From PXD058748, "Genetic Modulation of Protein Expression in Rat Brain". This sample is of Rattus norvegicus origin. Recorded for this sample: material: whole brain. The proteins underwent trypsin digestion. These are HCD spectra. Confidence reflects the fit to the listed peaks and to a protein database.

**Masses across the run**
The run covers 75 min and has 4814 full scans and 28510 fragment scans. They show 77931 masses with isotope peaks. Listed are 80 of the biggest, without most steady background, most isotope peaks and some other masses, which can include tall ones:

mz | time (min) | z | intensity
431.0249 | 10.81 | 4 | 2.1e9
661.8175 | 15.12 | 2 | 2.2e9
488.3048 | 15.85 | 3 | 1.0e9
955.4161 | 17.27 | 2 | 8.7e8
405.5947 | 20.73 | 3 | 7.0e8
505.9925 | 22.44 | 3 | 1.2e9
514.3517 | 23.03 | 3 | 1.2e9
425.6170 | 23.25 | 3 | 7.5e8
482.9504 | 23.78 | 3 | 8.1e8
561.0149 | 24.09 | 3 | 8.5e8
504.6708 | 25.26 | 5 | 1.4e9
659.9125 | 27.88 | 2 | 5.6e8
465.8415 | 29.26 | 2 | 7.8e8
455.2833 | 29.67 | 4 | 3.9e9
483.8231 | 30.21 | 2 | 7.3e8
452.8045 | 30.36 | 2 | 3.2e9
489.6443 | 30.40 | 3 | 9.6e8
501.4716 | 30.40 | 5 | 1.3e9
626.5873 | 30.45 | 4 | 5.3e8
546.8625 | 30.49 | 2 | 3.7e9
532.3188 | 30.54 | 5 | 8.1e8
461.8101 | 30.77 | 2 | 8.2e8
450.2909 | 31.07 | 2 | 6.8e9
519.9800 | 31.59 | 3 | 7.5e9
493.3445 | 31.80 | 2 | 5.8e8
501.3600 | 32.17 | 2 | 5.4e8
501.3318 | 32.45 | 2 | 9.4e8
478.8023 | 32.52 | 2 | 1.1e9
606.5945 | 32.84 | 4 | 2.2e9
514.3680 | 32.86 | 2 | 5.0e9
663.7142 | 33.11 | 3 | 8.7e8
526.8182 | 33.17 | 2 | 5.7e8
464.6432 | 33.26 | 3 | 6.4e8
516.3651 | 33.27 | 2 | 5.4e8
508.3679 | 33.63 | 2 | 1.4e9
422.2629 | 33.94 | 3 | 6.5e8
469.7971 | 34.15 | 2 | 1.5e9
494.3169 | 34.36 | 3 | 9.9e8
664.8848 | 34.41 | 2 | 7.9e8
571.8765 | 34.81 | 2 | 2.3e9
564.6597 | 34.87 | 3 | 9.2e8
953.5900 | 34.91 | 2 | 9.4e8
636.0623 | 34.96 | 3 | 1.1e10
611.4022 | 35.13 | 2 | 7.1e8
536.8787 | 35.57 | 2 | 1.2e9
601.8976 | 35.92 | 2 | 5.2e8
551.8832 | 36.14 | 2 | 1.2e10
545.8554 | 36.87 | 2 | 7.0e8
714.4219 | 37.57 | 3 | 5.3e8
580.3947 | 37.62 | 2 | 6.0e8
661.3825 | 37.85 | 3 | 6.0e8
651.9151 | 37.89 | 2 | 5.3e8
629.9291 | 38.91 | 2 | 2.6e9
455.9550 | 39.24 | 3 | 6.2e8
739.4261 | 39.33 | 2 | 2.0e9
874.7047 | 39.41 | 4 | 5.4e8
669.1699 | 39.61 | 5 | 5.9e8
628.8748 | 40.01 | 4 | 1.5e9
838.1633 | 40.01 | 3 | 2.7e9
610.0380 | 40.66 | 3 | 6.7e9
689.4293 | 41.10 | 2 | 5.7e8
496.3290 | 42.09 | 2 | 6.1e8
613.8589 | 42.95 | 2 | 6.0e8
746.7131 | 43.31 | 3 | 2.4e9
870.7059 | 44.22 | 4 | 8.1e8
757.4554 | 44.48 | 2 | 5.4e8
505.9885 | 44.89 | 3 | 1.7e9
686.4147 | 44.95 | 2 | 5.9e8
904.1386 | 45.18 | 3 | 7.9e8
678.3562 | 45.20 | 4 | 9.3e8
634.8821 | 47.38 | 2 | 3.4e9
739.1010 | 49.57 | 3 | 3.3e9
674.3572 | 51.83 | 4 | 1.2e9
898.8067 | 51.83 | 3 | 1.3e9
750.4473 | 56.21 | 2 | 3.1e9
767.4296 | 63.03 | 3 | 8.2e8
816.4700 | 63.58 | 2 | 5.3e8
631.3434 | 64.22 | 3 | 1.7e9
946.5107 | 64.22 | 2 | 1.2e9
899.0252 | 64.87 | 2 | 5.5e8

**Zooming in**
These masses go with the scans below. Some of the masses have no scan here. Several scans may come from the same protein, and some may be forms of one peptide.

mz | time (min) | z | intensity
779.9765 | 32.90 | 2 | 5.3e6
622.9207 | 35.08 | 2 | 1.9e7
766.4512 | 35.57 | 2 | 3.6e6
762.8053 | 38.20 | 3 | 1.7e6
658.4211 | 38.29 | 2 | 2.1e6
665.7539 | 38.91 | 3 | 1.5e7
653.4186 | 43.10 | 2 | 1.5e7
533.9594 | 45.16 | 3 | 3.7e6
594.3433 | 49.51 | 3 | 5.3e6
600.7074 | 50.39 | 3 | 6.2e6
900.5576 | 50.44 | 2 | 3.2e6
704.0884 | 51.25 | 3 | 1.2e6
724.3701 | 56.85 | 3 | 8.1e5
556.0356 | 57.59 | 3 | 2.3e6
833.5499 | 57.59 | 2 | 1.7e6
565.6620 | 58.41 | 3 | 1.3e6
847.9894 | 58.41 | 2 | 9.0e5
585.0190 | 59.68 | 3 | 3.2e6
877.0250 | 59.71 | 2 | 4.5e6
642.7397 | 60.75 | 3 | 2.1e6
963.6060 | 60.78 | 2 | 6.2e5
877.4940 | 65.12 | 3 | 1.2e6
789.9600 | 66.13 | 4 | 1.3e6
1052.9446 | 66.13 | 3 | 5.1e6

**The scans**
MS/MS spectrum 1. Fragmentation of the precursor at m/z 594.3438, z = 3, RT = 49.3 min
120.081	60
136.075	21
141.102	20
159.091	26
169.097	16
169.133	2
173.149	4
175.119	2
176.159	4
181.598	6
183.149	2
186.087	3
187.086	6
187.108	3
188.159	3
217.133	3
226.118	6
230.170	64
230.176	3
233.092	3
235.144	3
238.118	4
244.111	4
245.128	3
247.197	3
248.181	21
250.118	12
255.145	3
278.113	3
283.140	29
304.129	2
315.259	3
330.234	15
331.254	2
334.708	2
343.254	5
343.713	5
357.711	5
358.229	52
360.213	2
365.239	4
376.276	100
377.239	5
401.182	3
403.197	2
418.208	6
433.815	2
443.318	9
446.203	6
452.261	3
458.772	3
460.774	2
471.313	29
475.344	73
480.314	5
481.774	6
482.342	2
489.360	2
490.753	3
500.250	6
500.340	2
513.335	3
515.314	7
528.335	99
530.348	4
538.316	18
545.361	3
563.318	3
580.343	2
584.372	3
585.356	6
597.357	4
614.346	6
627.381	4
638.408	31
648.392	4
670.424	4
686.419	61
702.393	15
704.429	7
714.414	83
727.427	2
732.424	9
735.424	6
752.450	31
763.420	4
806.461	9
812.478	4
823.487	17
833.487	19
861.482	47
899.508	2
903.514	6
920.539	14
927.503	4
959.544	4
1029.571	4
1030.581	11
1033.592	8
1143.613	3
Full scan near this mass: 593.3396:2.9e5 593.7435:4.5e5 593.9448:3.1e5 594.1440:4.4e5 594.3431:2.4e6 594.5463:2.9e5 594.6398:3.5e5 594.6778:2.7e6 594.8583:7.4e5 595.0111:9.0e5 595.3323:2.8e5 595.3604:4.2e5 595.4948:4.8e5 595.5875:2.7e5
Candidate: (+229.16)-QIGWFPANYVK(+229.16) 99%
Labelled peaks: 376.276: y1, 475.344: y2, 638.408: y3, 752.450: y4, 823.487: y5, 920.539: y6, 460.774: y6++, 358.229: b1, 471.313: b2, 528.335: b3, 714.414: b4, 861.482: b5, 1029.571: b7, 1143.613: b8, 735.424: y4-NH3, 806.461: y5-NH3, 903.514: y6-NH3, 452.261: y6-NH3++, 330.234: a1, 443.318: a2, 500.340: a3, 686.419: a4, 833.487: a5, 141.102: PA-CO internal, 169.097: PA internal, 186.087: AN internal, 217.133: FP-CO internal, 245.128: FP internal, 250.118: NY-CO internal, 278.113: NY internal, 283.140: PAN internal, 446.203: PANY internal, 120.081: immonium F, 136.075: immonium Y, 159.091: immonium W, 230.170: intact tag

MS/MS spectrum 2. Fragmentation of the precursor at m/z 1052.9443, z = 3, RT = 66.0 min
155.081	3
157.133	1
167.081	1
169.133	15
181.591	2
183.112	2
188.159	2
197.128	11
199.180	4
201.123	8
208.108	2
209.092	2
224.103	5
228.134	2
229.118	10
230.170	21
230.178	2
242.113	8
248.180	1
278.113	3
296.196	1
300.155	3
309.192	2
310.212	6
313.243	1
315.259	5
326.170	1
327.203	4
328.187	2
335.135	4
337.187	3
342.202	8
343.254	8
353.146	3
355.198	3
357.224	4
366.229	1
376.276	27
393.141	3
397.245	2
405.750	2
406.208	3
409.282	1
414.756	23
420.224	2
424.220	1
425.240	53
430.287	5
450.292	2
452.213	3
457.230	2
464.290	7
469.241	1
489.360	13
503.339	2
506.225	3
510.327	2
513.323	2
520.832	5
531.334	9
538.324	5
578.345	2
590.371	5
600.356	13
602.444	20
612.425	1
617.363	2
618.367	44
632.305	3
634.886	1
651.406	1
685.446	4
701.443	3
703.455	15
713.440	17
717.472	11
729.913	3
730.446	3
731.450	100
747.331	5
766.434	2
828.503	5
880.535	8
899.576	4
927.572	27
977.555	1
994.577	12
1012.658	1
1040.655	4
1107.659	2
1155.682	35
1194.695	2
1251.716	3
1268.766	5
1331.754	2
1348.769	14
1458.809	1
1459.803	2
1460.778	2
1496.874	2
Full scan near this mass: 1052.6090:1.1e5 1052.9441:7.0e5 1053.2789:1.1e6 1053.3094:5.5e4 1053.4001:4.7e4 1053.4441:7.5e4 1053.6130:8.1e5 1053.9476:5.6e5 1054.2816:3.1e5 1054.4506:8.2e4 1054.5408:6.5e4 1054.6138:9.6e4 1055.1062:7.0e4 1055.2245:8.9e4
Candidate: (+229.16)-ISTSLPVLDLIDAIQPGSINYDLLK(+229.16) 99%
Labelled peaks: 376.276: y1, 489.360: y2, 602.444: y3, 717.472: y4, 880.535: y5, 994.577: y6, 1107.659: y7, 1194.695: y8, 1251.716: y9, 1348.769: y10, 343.254: b1, 430.287: b2, 531.334: b3, 618.367: b4, 731.450: b5, 828.503: b6, 927.572: b7, 1040.655: b8, 1155.682: b9, 1268.766: b10, 1496.874: b12, 977.555: y6-NH3, 1331.754: y10-NH3, 1458.809: y11-H2O, 1459.803: y11-NH3, 729.913: y11-H2O++, 513.323: b3-H2O, 600.356: b4-H2O, 713.440: b5-H2O, 315.259: a1, 503.339: a3, 590.371: a4, 703.455: a5, 899.576: a7, 1012.658: a8, 155.081: PG internal, 169.133: PV-CO internal, 183.112: SL-H2O internal, 197.128: PV internal, 201.123: SL internal, 224.103: PGS-H2O internal, 228.134: IN internal, 229.118: LD internal, 242.113: PGS internal, 278.113: NY internal, 300.155: IDA internal, 310.212: LPV internal, 328.187: VLD internal, 342.202: LDL internal, 355.198: PGSI internal, 393.141: NYD internal, 397.245: SLPV internal, 425.240: PVLD internal, 457.230: DLID internal, 469.241: PGSIN internal, 506.225: INYD internal, 538.324: PVLDL internal, 632.305: PGSINY internal, 651.406: PVLDLI internal, 230.170: intact tag

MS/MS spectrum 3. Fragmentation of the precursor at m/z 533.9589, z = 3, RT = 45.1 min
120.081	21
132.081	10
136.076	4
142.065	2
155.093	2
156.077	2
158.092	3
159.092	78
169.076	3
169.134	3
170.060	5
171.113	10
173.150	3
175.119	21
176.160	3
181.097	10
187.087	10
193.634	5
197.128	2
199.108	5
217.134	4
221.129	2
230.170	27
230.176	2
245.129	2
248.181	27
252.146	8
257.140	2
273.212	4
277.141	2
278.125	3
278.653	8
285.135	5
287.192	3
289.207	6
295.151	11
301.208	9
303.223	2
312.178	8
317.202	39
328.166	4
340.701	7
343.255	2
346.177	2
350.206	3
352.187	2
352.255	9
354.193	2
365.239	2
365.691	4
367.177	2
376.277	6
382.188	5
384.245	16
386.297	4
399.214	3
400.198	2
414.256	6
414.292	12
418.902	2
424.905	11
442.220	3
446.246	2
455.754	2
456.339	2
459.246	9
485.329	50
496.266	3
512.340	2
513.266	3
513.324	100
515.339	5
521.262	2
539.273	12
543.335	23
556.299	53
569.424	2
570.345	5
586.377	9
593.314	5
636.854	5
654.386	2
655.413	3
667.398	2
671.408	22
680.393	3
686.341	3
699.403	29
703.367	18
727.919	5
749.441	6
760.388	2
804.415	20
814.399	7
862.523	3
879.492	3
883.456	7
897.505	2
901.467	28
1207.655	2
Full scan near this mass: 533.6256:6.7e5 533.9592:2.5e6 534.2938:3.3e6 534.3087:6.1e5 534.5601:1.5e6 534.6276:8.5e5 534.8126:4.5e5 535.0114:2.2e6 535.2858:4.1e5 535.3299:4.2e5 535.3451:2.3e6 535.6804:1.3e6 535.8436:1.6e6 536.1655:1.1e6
Candidate: (+229.16)-SPVWPTFPFHR 99%
Labelled peaks: 175.119: y1, 312.178: y2, 459.246: y3, 556.299: y4, 278.653: y4++, 703.367: y5, 352.187: y5++, 804.415: y6, 901.467: y7, 317.202: b1, 414.256: b2, 513.324: b3, 699.403: b4, 897.505: b6, 158.092: y1-NH3, 295.151: y2-NH3, 442.220: y3-NH3, 539.273: y4-NH3, 686.341: y5-NH3, 883.456: y7-H2O, 879.492: b6-H2O, 289.207: a1, 485.329: a3, 671.408: a4, 169.134: PV-CO internal, 171.113: PT-CO internal, 181.097: PT-H2O internal, 197.128: PV internal, 199.108: PT internal, 217.134: FP-CO internal, 245.129: FP internal, 257.140: FH-CO internal, 285.135: FH internal, 328.166: PTF-H2O internal, 346.177: PTF internal, 382.188: PFH internal, 120.081: immonium F, 159.092: immonium W, 230.170: intact tag

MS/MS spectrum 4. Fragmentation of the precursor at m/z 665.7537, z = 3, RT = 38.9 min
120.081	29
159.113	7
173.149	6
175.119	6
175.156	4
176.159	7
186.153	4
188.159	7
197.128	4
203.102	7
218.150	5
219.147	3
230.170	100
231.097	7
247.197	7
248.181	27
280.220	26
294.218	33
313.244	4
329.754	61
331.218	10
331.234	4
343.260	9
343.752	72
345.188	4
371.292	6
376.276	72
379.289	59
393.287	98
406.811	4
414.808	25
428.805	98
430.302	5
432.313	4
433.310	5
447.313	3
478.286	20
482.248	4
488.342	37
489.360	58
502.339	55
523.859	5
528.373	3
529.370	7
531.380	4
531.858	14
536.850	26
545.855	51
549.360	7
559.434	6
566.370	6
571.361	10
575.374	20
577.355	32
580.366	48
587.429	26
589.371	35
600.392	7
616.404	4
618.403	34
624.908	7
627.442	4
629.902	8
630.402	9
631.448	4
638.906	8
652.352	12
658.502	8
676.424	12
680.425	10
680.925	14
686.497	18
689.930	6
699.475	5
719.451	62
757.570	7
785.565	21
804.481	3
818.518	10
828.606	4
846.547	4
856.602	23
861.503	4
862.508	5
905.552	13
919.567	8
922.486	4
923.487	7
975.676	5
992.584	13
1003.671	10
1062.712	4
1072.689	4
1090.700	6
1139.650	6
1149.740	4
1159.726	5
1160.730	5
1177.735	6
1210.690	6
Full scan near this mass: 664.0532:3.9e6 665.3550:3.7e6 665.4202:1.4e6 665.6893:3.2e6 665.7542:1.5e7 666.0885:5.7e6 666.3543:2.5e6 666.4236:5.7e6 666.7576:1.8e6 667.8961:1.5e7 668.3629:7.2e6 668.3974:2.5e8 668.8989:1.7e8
Candidate: (+229.16)-K(+229.16)VVAFSSVTELK(+229.16) 99%
Labelled peaks: 376.276: y1, 489.360: y2, 618.403: y3, 719.451: y4, 818.518: y5, 905.552: y6, 992.584: y7, 1139.650: y8, 1210.690: y9, 587.429: b1, 294.218: b1++, 686.497: b2, 343.752: b2++, 785.565: b3, 393.287: b3++, 856.602: b4, 428.805: b4++, 1003.671: b5, 502.339: b5++, 1090.700: b6, 545.855: b6++, 1177.735: b7, 589.371: b7++, 638.906: b8++, 600.392: y3-H2O, 1072.689: b6-H2O, 536.850: b6-H2O++, 1159.726: b7-H2O, 580.366: b7-H2O++, 629.902: b8-H2O++, 680.425: b9-H2O++, 559.434: a1, 658.502: a2, 757.570: a3, 828.606: a4, 975.676: a5, 1062.712: a6, 1149.740: a7, 203.102: TE-CO internal, 231.097: TE internal, 120.081: immonium F, 230.170: intact tag, 630.402: b8-H2O++ 13C, 680.925: b9-H2O++ 13C, 1160.730: b7-H2O 13C

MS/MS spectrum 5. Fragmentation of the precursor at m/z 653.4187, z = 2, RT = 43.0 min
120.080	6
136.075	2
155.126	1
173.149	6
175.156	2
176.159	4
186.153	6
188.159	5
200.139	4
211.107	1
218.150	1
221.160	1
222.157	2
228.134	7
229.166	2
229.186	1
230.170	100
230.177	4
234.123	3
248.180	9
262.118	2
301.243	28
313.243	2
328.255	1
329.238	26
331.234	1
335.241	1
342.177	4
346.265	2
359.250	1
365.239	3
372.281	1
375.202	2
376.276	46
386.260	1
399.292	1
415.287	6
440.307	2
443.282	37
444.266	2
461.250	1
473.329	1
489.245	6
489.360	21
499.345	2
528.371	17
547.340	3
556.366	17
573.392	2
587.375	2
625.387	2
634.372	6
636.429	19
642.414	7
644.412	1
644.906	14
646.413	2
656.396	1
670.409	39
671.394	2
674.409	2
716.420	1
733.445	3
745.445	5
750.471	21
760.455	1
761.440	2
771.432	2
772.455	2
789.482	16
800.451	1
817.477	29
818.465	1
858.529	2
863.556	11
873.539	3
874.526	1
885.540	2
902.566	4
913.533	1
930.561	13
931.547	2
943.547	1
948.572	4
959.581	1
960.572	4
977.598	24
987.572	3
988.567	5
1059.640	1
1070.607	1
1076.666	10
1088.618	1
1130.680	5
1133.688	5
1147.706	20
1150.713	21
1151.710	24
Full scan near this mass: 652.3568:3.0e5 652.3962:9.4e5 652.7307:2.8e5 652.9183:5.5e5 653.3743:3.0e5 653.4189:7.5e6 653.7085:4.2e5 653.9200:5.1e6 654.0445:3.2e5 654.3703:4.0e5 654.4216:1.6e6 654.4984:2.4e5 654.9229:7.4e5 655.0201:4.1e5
Candidate: (+229.16)-VNLNFIK(+229.16) 99%
Labelled peaks: 376.276: y1, 489.360: y2, 636.429: y3, 750.471: y4, 863.556: y5, 977.598: y6, 329.238: b1, 443.282: b2, 556.366: b3, 670.409: b4, 817.477: b5, 930.561: b6, 359.250: y1-NH3, 733.445: y4-NH3, 960.572: y6-NH3, 800.451: b5-NH3, 913.533: b6-NH3, 301.243: a1, 415.287: a2, 528.371: a3, 642.414: a4, 789.482: a5, 902.566: a6, 644.412: precursor-H2O++, 644.906: precursor-NH3++, 200.139: NL-CO internal, 228.134: NL internal, 234.123: NF-CO internal, 262.118: NF internal, 342.177: NLN internal, 375.202: LNF internal, 489.245: NLNF internal, 120.080: immonium F, 230.170: intact tag

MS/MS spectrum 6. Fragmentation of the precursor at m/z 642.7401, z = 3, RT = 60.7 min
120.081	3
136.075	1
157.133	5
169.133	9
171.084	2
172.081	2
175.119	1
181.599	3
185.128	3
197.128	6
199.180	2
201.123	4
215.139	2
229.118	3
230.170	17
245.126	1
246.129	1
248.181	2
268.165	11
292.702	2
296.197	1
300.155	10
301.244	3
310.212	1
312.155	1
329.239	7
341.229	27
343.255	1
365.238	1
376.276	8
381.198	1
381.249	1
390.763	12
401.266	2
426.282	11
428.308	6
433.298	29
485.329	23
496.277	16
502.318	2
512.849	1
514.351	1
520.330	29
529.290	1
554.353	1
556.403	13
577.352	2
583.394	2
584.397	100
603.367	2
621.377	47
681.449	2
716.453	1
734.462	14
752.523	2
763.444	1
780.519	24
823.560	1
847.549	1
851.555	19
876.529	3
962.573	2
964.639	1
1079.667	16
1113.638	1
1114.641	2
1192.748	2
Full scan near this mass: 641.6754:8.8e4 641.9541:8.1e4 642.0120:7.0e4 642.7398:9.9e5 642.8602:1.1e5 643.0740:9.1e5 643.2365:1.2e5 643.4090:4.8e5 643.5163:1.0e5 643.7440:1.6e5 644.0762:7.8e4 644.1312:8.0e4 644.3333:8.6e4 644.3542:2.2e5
Candidate: (+229.16)-VVGVPVALDLITSGK(+229.16) 99%
Labelled peaks: 376.276: y1, 433.298: y2, 520.330: y3, 621.377: y4, 734.462: y5, 847.549: y6, 962.573: y7, 329.239: b1, 428.308: b2, 485.329: b3, 584.397: b4, 681.449: b5, 780.519: b6, 851.555: b7, 964.639: b8, 1079.667: b9, 1192.748: b10, 502.318: y3-H2O, 603.367: y4-H2O, 716.453: y5-H2O, 301.244: a1, 556.403: a4, 752.523: a6, 823.560: a7, 157.133: AL-CO internal, 169.133: VP-CO internal, 185.128: AL internal, 197.128: VP internal, 201.123: LD-CO internal, 215.139: IT internal, 229.118: LD internal, 268.165: PVA internal, 296.197: VPV internal, 300.155: ALD internal, 381.249: PVAL internal, 496.277: PVALD internal, 230.170: intact tag

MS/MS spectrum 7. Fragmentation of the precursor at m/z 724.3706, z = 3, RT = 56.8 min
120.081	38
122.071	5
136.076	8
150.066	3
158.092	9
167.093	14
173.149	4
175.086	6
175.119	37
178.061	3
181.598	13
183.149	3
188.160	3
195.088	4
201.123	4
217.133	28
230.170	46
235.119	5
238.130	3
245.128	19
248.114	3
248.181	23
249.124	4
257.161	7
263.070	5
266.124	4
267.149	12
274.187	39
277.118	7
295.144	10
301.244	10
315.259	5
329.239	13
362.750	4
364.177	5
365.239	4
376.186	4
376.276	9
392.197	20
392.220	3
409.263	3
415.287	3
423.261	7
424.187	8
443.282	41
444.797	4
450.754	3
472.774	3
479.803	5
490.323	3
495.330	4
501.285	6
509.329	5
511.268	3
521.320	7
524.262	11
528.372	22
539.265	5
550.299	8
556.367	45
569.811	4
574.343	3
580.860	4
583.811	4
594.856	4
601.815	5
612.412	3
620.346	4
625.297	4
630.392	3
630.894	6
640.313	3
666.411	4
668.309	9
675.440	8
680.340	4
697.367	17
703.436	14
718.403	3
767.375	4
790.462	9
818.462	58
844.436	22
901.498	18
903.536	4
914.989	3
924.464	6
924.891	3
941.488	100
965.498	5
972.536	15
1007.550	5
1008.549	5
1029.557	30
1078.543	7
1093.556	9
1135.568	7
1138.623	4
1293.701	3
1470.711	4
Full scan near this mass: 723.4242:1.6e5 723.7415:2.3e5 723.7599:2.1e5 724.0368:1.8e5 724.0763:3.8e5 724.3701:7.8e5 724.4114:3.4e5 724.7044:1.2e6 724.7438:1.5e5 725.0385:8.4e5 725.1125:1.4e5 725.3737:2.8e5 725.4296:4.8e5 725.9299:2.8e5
Candidate: (+229.16)-VNIFDM(+15.99)AGHPFFFEVR 99%
Labelled peaks: 175.119: y1, 274.187: y2, 550.299: y4, 697.367: y5, 844.436: y6, 941.488: y7, 1078.543: y8, 1135.568: y9, 329.239: b1, 443.282: b2, 556.367: b3, 703.436: b4, 818.462: b5, 965.498: b6, 1093.556: b8, 158.092: y1-NH3, 257.161: y2-NH3, 680.340: y5-NH3, 924.464: y7-NH3, 901.498: b6-CH4SO, 972.536: b7-CH4SO, 1029.557: b8-CH4SO, 301.244: a1, 415.287: a2, 528.372: a3, 675.440: a4, 790.462: a5, 167.093: GH-CO internal, 195.088: GH internal, 217.133: PF-CO internal, 235.119: HP internal, 245.128: PF internal, 249.124: FE-CO internal, 263.070: DM(+15.99) internal, 266.124: AGH internal, 267.149: FF-CO internal, 277.118: FE internal, 295.144: FF internal, 376.186: IFD internal, 392.197: PFF internal, 424.187: FFE internal, 539.265: PFFF internal, 668.309: PFFFE internal, 767.375: PFFFEV internal, 120.081: immonium F, 230.170: intact tag

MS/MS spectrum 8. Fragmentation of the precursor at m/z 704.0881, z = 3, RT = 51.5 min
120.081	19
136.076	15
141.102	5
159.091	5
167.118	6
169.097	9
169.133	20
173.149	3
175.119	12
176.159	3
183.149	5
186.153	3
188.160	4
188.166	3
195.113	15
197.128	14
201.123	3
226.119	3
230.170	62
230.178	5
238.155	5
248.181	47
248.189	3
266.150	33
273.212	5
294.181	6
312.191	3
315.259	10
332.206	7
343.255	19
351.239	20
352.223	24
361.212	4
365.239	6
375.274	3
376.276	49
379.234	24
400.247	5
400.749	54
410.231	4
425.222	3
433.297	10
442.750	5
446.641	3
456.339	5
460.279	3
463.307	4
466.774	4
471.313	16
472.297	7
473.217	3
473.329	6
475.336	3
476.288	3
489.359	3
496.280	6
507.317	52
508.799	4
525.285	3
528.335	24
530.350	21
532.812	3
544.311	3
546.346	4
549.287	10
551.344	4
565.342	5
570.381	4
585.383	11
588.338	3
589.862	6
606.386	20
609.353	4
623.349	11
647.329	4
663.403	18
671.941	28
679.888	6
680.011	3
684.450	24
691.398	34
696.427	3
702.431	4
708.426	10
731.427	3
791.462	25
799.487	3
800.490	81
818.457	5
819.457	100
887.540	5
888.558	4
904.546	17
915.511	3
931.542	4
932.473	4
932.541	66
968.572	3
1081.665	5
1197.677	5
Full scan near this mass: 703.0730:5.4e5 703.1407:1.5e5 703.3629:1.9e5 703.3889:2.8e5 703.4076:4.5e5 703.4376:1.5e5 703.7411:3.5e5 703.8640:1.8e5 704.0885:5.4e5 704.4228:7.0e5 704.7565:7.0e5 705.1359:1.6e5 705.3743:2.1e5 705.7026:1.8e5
Candidate: (+229.16)-LQGYQLPPALPPVMK(+229.16) 99%
Labelled peaks: 376.276: y1, 507.317: y2, 606.386: y3, 352.223: y4++, 800.490: y5, 400.749: y5++, 1081.665: y8, 589.862: y9++, 343.255: b1, 471.313: b2, 528.335: b3, 691.398: b4, 819.457: b5, 932.541: b6, 1197.677: b9, 915.511: b6-NH3, 315.259: a1, 663.403: a4, 791.462: a5, 904.546: a6, 141.102: PA-CO internal, 167.118: PP-CO internal, 169.097: PA internal, 169.133: PV-CO internal, 195.113: PP internal, 197.128: PV internal, 266.150: PPA internal, 294.181: PPV internal, 379.234: LPPA internal, 425.222: PPVM internal, 476.288: PPALP internal, 136.076: immonium Y, 230.170: intact tag

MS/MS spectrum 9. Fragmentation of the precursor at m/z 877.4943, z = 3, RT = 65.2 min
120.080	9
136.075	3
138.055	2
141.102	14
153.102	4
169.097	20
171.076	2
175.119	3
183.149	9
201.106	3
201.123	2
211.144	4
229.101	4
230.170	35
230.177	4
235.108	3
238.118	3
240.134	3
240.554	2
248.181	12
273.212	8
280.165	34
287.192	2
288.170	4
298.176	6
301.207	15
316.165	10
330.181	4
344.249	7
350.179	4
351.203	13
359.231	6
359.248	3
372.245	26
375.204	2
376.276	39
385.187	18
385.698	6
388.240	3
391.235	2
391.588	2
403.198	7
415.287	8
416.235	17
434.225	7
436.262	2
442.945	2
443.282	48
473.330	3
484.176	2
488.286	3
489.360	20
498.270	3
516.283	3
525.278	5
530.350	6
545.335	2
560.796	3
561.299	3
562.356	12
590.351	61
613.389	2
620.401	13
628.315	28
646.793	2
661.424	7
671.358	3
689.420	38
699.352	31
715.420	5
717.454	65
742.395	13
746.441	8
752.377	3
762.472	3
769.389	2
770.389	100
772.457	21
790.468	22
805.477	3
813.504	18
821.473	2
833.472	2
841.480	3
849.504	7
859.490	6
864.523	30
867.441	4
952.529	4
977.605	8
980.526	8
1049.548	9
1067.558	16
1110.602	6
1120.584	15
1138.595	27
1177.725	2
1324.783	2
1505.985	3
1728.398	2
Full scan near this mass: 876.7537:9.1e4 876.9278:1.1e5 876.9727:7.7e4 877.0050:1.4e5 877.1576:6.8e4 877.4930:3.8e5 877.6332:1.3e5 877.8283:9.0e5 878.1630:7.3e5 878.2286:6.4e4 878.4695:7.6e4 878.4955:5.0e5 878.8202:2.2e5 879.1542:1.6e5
Candidate: (+229.16)-GEPDAAPLSAPAFSLIFPMLK(+229.16) 99%
Labelled peaks: 376.276: y1, 489.360: y2, 620.401: y3, 717.454: y4, 359.231: y4++, 864.523: y5, 977.605: y6, 1177.725: y8, 1324.783: y9, 287.192: b1, 416.235: b2, 628.315: b4, 699.352: b5, 770.389: b6, 867.441: b7, 980.526: b8, 1067.558: b9, 1138.595: b10, 359.248: y1-NH3, 752.377: b6-H2O, 1049.548: b9-H2O, 1120.584: b10-H2O, 388.240: a2, 671.358: a5, 742.395: a6, 952.529: a8, 1110.602: a10, 141.102: AP-CO internal, 169.097: AP internal, 183.149: PL-CO internal, 201.106: PM-CO internal, 201.123: LS internal, 211.144: PL internal, 229.101: PM internal, 235.108: FS internal, 240.134: AAP internal, 280.165: PLS-H2O internal, 298.176: PLS internal, 316.165: PAF internal, 403.198: PAFS internal, 516.283: PAFSL internal, 120.080: immonium F, 230.170: intact tag

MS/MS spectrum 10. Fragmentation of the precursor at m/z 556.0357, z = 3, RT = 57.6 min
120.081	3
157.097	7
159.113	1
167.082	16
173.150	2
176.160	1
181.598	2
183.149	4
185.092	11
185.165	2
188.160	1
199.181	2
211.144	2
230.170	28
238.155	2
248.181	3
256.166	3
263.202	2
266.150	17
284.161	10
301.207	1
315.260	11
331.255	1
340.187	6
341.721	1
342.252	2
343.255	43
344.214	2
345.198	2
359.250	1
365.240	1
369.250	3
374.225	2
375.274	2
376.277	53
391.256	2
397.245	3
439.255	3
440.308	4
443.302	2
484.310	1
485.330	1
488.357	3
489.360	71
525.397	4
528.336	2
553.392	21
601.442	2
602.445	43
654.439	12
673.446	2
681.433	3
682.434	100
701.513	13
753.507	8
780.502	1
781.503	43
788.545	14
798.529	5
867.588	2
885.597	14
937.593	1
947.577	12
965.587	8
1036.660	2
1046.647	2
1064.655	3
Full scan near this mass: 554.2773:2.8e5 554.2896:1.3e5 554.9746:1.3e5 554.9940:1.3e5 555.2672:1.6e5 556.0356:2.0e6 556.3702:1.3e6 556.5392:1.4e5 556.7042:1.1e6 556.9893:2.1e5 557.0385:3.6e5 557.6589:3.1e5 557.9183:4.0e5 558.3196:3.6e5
Candidate: (+229.16)-LPIEVPSVILK(+229.16) 99%
Labelled peaks: 376.277: y1, 489.360: y2, 602.445: y3, 701.513: y4, 788.545: y5, 885.597: y6, 443.302: y6++, 343.255: b1, 440.308: b2, 553.392: b3, 682.434: b4, 781.503: b5, 965.587: b7, 1064.655: b8, 359.250: y1-NH3, 867.588: y6-H2O, 947.577: b7-H2O, 1046.647: b8-H2O, 315.260: a1, 525.397: a3, 654.439: a4, 753.507: a5, 937.593: a7, 1036.660: a8, 157.097: PS-CO internal, 167.082: PS-H2O internal, 183.149: PI-CO internal, 185.092: PS internal, 211.144: PI internal, 266.150: VPS-H2O internal, 284.161: VPS internal, 340.187: PIE internal, 397.245: PSVI internal, 439.255: PIEV internal, 230.170: intact tag

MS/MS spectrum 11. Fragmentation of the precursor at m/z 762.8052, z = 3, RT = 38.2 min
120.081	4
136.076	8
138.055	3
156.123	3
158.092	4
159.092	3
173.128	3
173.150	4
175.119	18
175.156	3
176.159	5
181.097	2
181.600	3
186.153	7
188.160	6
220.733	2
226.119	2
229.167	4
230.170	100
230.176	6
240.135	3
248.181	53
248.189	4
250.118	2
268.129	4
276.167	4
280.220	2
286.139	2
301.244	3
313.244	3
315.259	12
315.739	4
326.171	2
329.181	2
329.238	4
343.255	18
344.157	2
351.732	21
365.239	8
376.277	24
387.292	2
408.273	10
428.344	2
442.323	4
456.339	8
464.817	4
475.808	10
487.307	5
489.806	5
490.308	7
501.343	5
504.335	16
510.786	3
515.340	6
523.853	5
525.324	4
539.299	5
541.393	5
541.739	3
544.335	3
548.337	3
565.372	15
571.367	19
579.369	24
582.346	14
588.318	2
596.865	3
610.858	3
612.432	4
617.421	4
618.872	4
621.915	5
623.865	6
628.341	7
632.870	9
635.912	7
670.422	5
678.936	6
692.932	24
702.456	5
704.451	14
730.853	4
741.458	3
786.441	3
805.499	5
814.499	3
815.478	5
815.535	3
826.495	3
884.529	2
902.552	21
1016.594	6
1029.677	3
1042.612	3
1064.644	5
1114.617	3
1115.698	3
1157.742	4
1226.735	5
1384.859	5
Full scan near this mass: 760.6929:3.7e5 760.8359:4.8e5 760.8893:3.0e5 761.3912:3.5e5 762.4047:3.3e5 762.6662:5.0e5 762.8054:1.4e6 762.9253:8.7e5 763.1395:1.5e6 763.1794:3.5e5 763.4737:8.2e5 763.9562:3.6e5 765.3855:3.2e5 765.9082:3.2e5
Candidate: (+229.16)-IIDK(+229.16)TQLNPTSLQK(+229.16) 99%
Labelled peaks: 376.277: y1, 504.335: y2, 617.421: y3, 704.451: y4, 805.499: y5, 902.552: y6, 1016.594: y7, 343.255: b1, 456.339: b2, 571.367: b3, 464.817: b4++, 1029.677: b5, 515.340: b5++, 579.369: b6++, 635.912: b7++, 1384.859: b8, 692.932: b8++, 741.458: b9++, 487.307: y2-NH3, 826.495: b11-H2O++, 315.259: a1, 428.344: a2, 268.129: PTS-H2O internal, 286.139: PTS internal, 329.181: SLQ internal, 230.170: intact tag

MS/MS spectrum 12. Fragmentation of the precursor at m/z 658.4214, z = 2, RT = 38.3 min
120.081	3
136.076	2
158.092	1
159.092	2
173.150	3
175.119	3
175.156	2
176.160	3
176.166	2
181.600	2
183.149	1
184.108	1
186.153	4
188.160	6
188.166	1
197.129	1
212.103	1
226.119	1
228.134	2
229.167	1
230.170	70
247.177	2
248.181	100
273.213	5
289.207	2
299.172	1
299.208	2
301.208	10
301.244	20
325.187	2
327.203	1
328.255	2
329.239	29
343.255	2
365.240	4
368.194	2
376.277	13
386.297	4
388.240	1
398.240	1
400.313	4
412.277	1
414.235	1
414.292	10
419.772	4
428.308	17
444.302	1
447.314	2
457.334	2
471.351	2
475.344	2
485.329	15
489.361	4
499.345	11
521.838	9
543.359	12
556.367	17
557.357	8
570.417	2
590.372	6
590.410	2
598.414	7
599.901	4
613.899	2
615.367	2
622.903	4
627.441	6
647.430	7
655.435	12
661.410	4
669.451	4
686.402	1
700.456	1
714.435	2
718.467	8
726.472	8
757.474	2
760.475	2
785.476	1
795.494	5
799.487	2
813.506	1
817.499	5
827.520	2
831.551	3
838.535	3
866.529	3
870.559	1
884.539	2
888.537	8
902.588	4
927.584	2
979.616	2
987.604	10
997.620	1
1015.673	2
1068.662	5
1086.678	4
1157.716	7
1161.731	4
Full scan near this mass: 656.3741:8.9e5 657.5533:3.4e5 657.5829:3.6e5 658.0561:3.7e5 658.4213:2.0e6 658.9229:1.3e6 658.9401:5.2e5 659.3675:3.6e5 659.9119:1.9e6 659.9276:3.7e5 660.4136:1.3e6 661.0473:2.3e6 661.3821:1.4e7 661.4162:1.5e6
Candidate: unassigned

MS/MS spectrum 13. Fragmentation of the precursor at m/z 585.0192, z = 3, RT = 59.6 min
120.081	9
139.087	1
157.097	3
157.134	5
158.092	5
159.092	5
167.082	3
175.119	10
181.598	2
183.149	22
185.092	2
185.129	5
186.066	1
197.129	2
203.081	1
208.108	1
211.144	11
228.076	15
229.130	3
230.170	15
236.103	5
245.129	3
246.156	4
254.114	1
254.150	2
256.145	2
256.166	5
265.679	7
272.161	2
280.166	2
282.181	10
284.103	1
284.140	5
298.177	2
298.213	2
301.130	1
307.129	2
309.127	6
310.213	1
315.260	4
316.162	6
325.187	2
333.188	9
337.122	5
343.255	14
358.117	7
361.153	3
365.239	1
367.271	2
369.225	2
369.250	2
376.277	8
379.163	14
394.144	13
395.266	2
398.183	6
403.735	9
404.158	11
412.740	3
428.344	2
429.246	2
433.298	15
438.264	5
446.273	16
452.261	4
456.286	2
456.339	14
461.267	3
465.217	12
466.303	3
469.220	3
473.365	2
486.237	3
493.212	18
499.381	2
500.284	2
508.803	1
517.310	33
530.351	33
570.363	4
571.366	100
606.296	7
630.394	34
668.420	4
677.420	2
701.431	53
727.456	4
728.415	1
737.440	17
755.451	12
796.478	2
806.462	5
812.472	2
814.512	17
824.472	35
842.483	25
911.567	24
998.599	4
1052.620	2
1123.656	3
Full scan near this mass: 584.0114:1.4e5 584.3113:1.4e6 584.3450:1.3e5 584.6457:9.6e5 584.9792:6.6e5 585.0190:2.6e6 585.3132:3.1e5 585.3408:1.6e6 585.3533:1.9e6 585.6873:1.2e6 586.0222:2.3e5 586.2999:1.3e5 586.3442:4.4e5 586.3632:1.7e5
Candidate: (+229.16)-LLDPSSPLALALSAR 99%
Labelled peaks: 175.119: y1, 246.156: y2, 333.188: y3, 446.273: y4, 517.310: y5, 630.394: y6, 701.431: y7, 814.512: y8, 911.567: y9, 456.286: y9++, 998.599: y10, 343.255: b1, 456.339: b2, 571.366: b3, 668.420: b4, 755.451: b5, 842.483: b6, 1052.620: b8, 1123.656: b9, 158.092: y1-NH3, 229.130: y2-NH3, 316.162: y3-NH3, 429.246: y4-NH3, 500.284: y5-NH3, 737.440: b5-H2O, 824.472: b6-H2O, 315.260: a1, 428.344: a2, 727.456: a5, 157.097: PS-CO internal, 157.134: LA-CO internal, 167.082: PS-H2O internal, 183.149: PL-CO internal, 185.092: PS internal, 185.129: LA internal, 211.144: PL internal, 254.150: ALS-H2O internal, 256.166: ALA internal, 272.161: ALS internal, 280.166: SPL-H2O internal, 282.181: PLA internal, 298.177: SPL internal, 298.213: LAL internal, 369.250: LALA internal, 395.266: PLAL internal, 466.303: PLALA internal, 230.170: intact tag

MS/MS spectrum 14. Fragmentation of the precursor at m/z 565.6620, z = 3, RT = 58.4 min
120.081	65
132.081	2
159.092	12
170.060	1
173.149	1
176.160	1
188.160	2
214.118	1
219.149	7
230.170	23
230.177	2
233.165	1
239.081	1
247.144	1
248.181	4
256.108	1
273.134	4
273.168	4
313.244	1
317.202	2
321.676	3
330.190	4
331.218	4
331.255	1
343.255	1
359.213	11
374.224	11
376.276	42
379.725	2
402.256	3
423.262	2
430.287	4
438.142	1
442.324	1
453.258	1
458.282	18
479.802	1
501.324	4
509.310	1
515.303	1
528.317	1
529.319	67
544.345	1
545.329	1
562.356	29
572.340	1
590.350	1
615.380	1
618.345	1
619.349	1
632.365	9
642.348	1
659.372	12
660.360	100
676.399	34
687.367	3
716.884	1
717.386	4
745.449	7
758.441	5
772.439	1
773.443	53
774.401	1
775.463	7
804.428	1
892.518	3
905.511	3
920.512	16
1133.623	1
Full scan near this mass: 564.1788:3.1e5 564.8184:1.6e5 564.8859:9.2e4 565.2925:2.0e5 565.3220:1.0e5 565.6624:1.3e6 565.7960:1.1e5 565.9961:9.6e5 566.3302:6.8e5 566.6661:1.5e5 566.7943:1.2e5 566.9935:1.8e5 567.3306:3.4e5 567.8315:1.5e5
Candidate: (+229.16)-EVAMIFVNWK(+229.16) 99%
Labelled peaks: 376.276: y1, 562.356: y2, 676.399: y3, 775.463: y4, 619.349: y8++, 359.213: b1, 458.282: b2, 529.319: b3, 660.360: b4, 773.443: b5, 920.512: b6, 1133.623: b8, 544.345: y2-H2O, 545.329: y2-NH3, 273.168: y2-NH3++, 659.372: y3-NH3, 330.190: y3-NH3++, 758.441: y4-NH3, 379.725: y4-NH3++, 905.511: y5-NH3, 453.258: y5-NH3++, 642.348: b4-H2O, 331.218: a1, 430.287: a2, 501.324: a3, 632.365: a4, 745.449: a5, 892.518: a6, 214.118: VN internal, 219.149: FV-CO internal, 247.144: FV internal, 120.081: immonium F, 159.092: immonium W, 230.170: intact tag

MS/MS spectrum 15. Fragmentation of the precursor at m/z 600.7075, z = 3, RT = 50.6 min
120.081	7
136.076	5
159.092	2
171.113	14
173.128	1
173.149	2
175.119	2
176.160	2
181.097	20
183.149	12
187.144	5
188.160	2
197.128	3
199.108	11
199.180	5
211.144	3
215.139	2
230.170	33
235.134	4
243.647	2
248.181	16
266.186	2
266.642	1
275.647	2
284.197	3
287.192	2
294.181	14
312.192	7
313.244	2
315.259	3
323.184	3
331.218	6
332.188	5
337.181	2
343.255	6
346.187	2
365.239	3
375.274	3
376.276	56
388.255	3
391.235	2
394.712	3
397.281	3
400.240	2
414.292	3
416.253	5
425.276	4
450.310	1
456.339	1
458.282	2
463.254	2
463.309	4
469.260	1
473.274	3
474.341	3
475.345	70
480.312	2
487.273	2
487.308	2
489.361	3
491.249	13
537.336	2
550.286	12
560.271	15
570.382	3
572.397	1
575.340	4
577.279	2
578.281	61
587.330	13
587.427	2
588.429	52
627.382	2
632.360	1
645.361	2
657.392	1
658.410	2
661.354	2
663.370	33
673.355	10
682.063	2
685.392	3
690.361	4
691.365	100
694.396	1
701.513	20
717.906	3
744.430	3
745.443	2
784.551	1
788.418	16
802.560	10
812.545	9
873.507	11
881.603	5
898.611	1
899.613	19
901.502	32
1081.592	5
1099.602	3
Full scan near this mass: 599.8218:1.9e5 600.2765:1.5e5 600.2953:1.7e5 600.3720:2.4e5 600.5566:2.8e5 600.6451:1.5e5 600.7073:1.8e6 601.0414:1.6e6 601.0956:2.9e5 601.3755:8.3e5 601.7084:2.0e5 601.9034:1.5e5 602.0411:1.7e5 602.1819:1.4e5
Candidate: (+229.16)-TC(+57.02)SIPIPTIIVK(+229.16) 99%
Labelled peaks: 376.276: y1, 475.345: y2, 588.429: y3, 701.513: y4, 802.560: y5, 899.613: y6, 450.310: y6++, 331.218: b1, 491.249: b2, 578.281: b3, 691.365: b4, 788.418: b5, 901.502: b6, 1099.602: b8, 784.551: y5-H2O, 881.603: y6-H2O, 560.271: b3-H2O, 673.355: b4-H2O, 1081.592: b8-H2O, 463.254: a2, 550.286: a3, 663.370: a4, 873.507: a6, 171.113: PT-CO internal, 181.097: PT-H2O internal, 183.149: IP-CO internal, 187.144: TI-CO internal, 197.128: TI-H2O internal, 199.108: PT internal, 211.144: IP internal, 215.139: TI internal, 294.181: IPT-H2O internal, 312.192: IPT internal, 425.276: IPTI internal, 230.170: intact tag

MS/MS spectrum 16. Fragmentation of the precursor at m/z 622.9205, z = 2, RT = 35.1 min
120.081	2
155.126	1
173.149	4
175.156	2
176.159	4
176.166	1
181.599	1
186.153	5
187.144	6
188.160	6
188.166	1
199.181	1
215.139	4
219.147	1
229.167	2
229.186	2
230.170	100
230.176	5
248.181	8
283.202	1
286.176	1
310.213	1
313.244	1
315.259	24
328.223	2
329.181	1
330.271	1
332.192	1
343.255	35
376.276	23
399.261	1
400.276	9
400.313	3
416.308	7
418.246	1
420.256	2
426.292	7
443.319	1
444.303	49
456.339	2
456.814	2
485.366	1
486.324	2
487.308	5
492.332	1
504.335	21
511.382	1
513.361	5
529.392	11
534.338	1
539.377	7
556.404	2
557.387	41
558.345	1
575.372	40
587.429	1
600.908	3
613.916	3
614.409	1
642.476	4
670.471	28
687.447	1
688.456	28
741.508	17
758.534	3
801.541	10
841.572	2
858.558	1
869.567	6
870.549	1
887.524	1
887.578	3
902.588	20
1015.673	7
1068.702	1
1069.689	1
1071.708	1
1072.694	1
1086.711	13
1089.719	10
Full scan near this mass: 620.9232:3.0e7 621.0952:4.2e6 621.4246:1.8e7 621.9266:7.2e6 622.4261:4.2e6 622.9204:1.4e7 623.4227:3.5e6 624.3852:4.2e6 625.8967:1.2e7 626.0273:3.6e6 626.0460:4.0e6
Candidate: (+229.16)-LTIIAQK(+229.16) 99%
Labelled peaks: 376.276: y1, 504.335: y2, 575.372: y3, 688.456: y4, 801.541: y5, 902.588: y6, 343.255: b1, 444.303: b2, 557.387: b3, 670.471: b4, 741.508: b5, 869.567: b6, 486.324: y2-H2O, 487.308: y2-NH3, 558.345: y3-NH3, 426.292: b2-H2O, 539.377: b3-H2O, 315.259: a1, 416.308: a2, 529.392: a3, 642.476: a4, 841.572: a6, 613.916: precursor-H2O++, 614.409: precursor-NH3++, 187.144: TI-CO internal, 215.139: TI internal, 310.213: TII-H2O internal, 328.223: TII internal, 399.261: TIIA internal, 230.170: intact tag

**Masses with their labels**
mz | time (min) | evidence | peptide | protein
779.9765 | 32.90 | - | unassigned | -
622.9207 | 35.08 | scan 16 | (+229.16)-LTIIAQK(+229.16) | Gcn1
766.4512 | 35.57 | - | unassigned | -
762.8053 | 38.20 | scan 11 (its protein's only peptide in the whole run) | (+229.16)-IIDK(+229.16)TQLNPTSLQK(+229.16) | Mark1 (or a close relative) (rests on one peptide)
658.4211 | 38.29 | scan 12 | unassigned | -
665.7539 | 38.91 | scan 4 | (+229.16)-K(+229.16)VVAFSSVTELK(+229.16) | Pfkl
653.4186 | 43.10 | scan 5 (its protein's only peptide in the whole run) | (+229.16)-VNLNFIK(+229.16) | Trpv2 (rests on one peptide)
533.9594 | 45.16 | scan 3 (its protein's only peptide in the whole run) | (+229.16)-SPVWPTFPFHR | Csdc2 (rests on one peptide)
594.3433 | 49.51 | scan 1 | (+229.16)-QIGWFPANYVK(+229.16) | Itsn1
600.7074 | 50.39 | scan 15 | (+229.16)-TC(+57.02)SIPIPTIIVK(+229.16) | Shank2
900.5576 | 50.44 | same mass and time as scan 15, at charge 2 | (+229.16)-TC(+57.02)SIPIPTIIVK(+229.16) | Shank2
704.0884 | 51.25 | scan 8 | (+229.16)-LQGYQLPPALPPVMK(+229.16) | Itsn1
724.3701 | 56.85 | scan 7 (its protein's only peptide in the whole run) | (+229.16)-VNIFDM(+15.99)AGHPFFFEVR | Dnajc27 (rests on one peptide)
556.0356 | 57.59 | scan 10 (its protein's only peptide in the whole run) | (+229.16)-LPIEVPSVILK(+229.16) | Fam120c (rests on one peptide)
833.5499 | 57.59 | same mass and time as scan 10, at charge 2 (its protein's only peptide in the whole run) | (+229.16)-LPIEVPSVILK(+229.16) | Fam120c (rests on one peptide)
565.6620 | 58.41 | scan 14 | (+229.16)-EVAMIFVNWK(+229.16) | Itsn1
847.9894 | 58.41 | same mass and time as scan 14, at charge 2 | (+229.16)-EVAMIFVNWK(+229.16) | Itsn1
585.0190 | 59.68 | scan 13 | (+229.16)-LLDPSSPLALALSAR | Shank2
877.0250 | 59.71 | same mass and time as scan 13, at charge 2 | (+229.16)-LLDPSSPLALALSAR | Shank2
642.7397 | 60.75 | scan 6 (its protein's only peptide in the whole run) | (+229.16)-VVGVPVALDLITSGK(+229.16) | Ehhadh (rests on one peptide)
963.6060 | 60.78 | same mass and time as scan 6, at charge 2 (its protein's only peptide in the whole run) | (+229.16)-VVGVPVALDLITSGK(+229.16) | Ehhadh (rests on one peptide)
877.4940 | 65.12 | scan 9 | (+229.16)-GEPDAAPLSAPAFSLIFPMLK(+229.16) | Gcn1
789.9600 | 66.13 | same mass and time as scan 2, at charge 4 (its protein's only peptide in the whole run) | (+229.16)-ISTSLPVLDLIDAIQPGSINYDLLK(+229.16) | Lcp1 (rests on one peptide)
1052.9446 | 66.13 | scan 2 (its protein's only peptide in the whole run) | (+229.16)-ISTSLPVLDLIDAIQPGSINYDLLK(+229.16) | Lcp1 (rests on one peptide)

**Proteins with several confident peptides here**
- Scans 1, 8 and 14: 3 peptides of Intersectin-1 (Itsn1, Q9WVE9). These scans cover residues 89-103, 1116-1126 and 1269-1278 of its 1713 residues.
- Scans 9 and 16: 2 peptides of Stalled ribosome sensor GCN1 (Gcn1, F1LRI5). These scans cover residues 353-359 and 966-986 of its 2671 residues.
- Scans 13 and 15: 2 peptides of SH3 and multiple ankyrin repeat domains protein 2 (Shank2, Q9QX74). These scans cover residues 652-663 and 834-848 of its 1474 residues.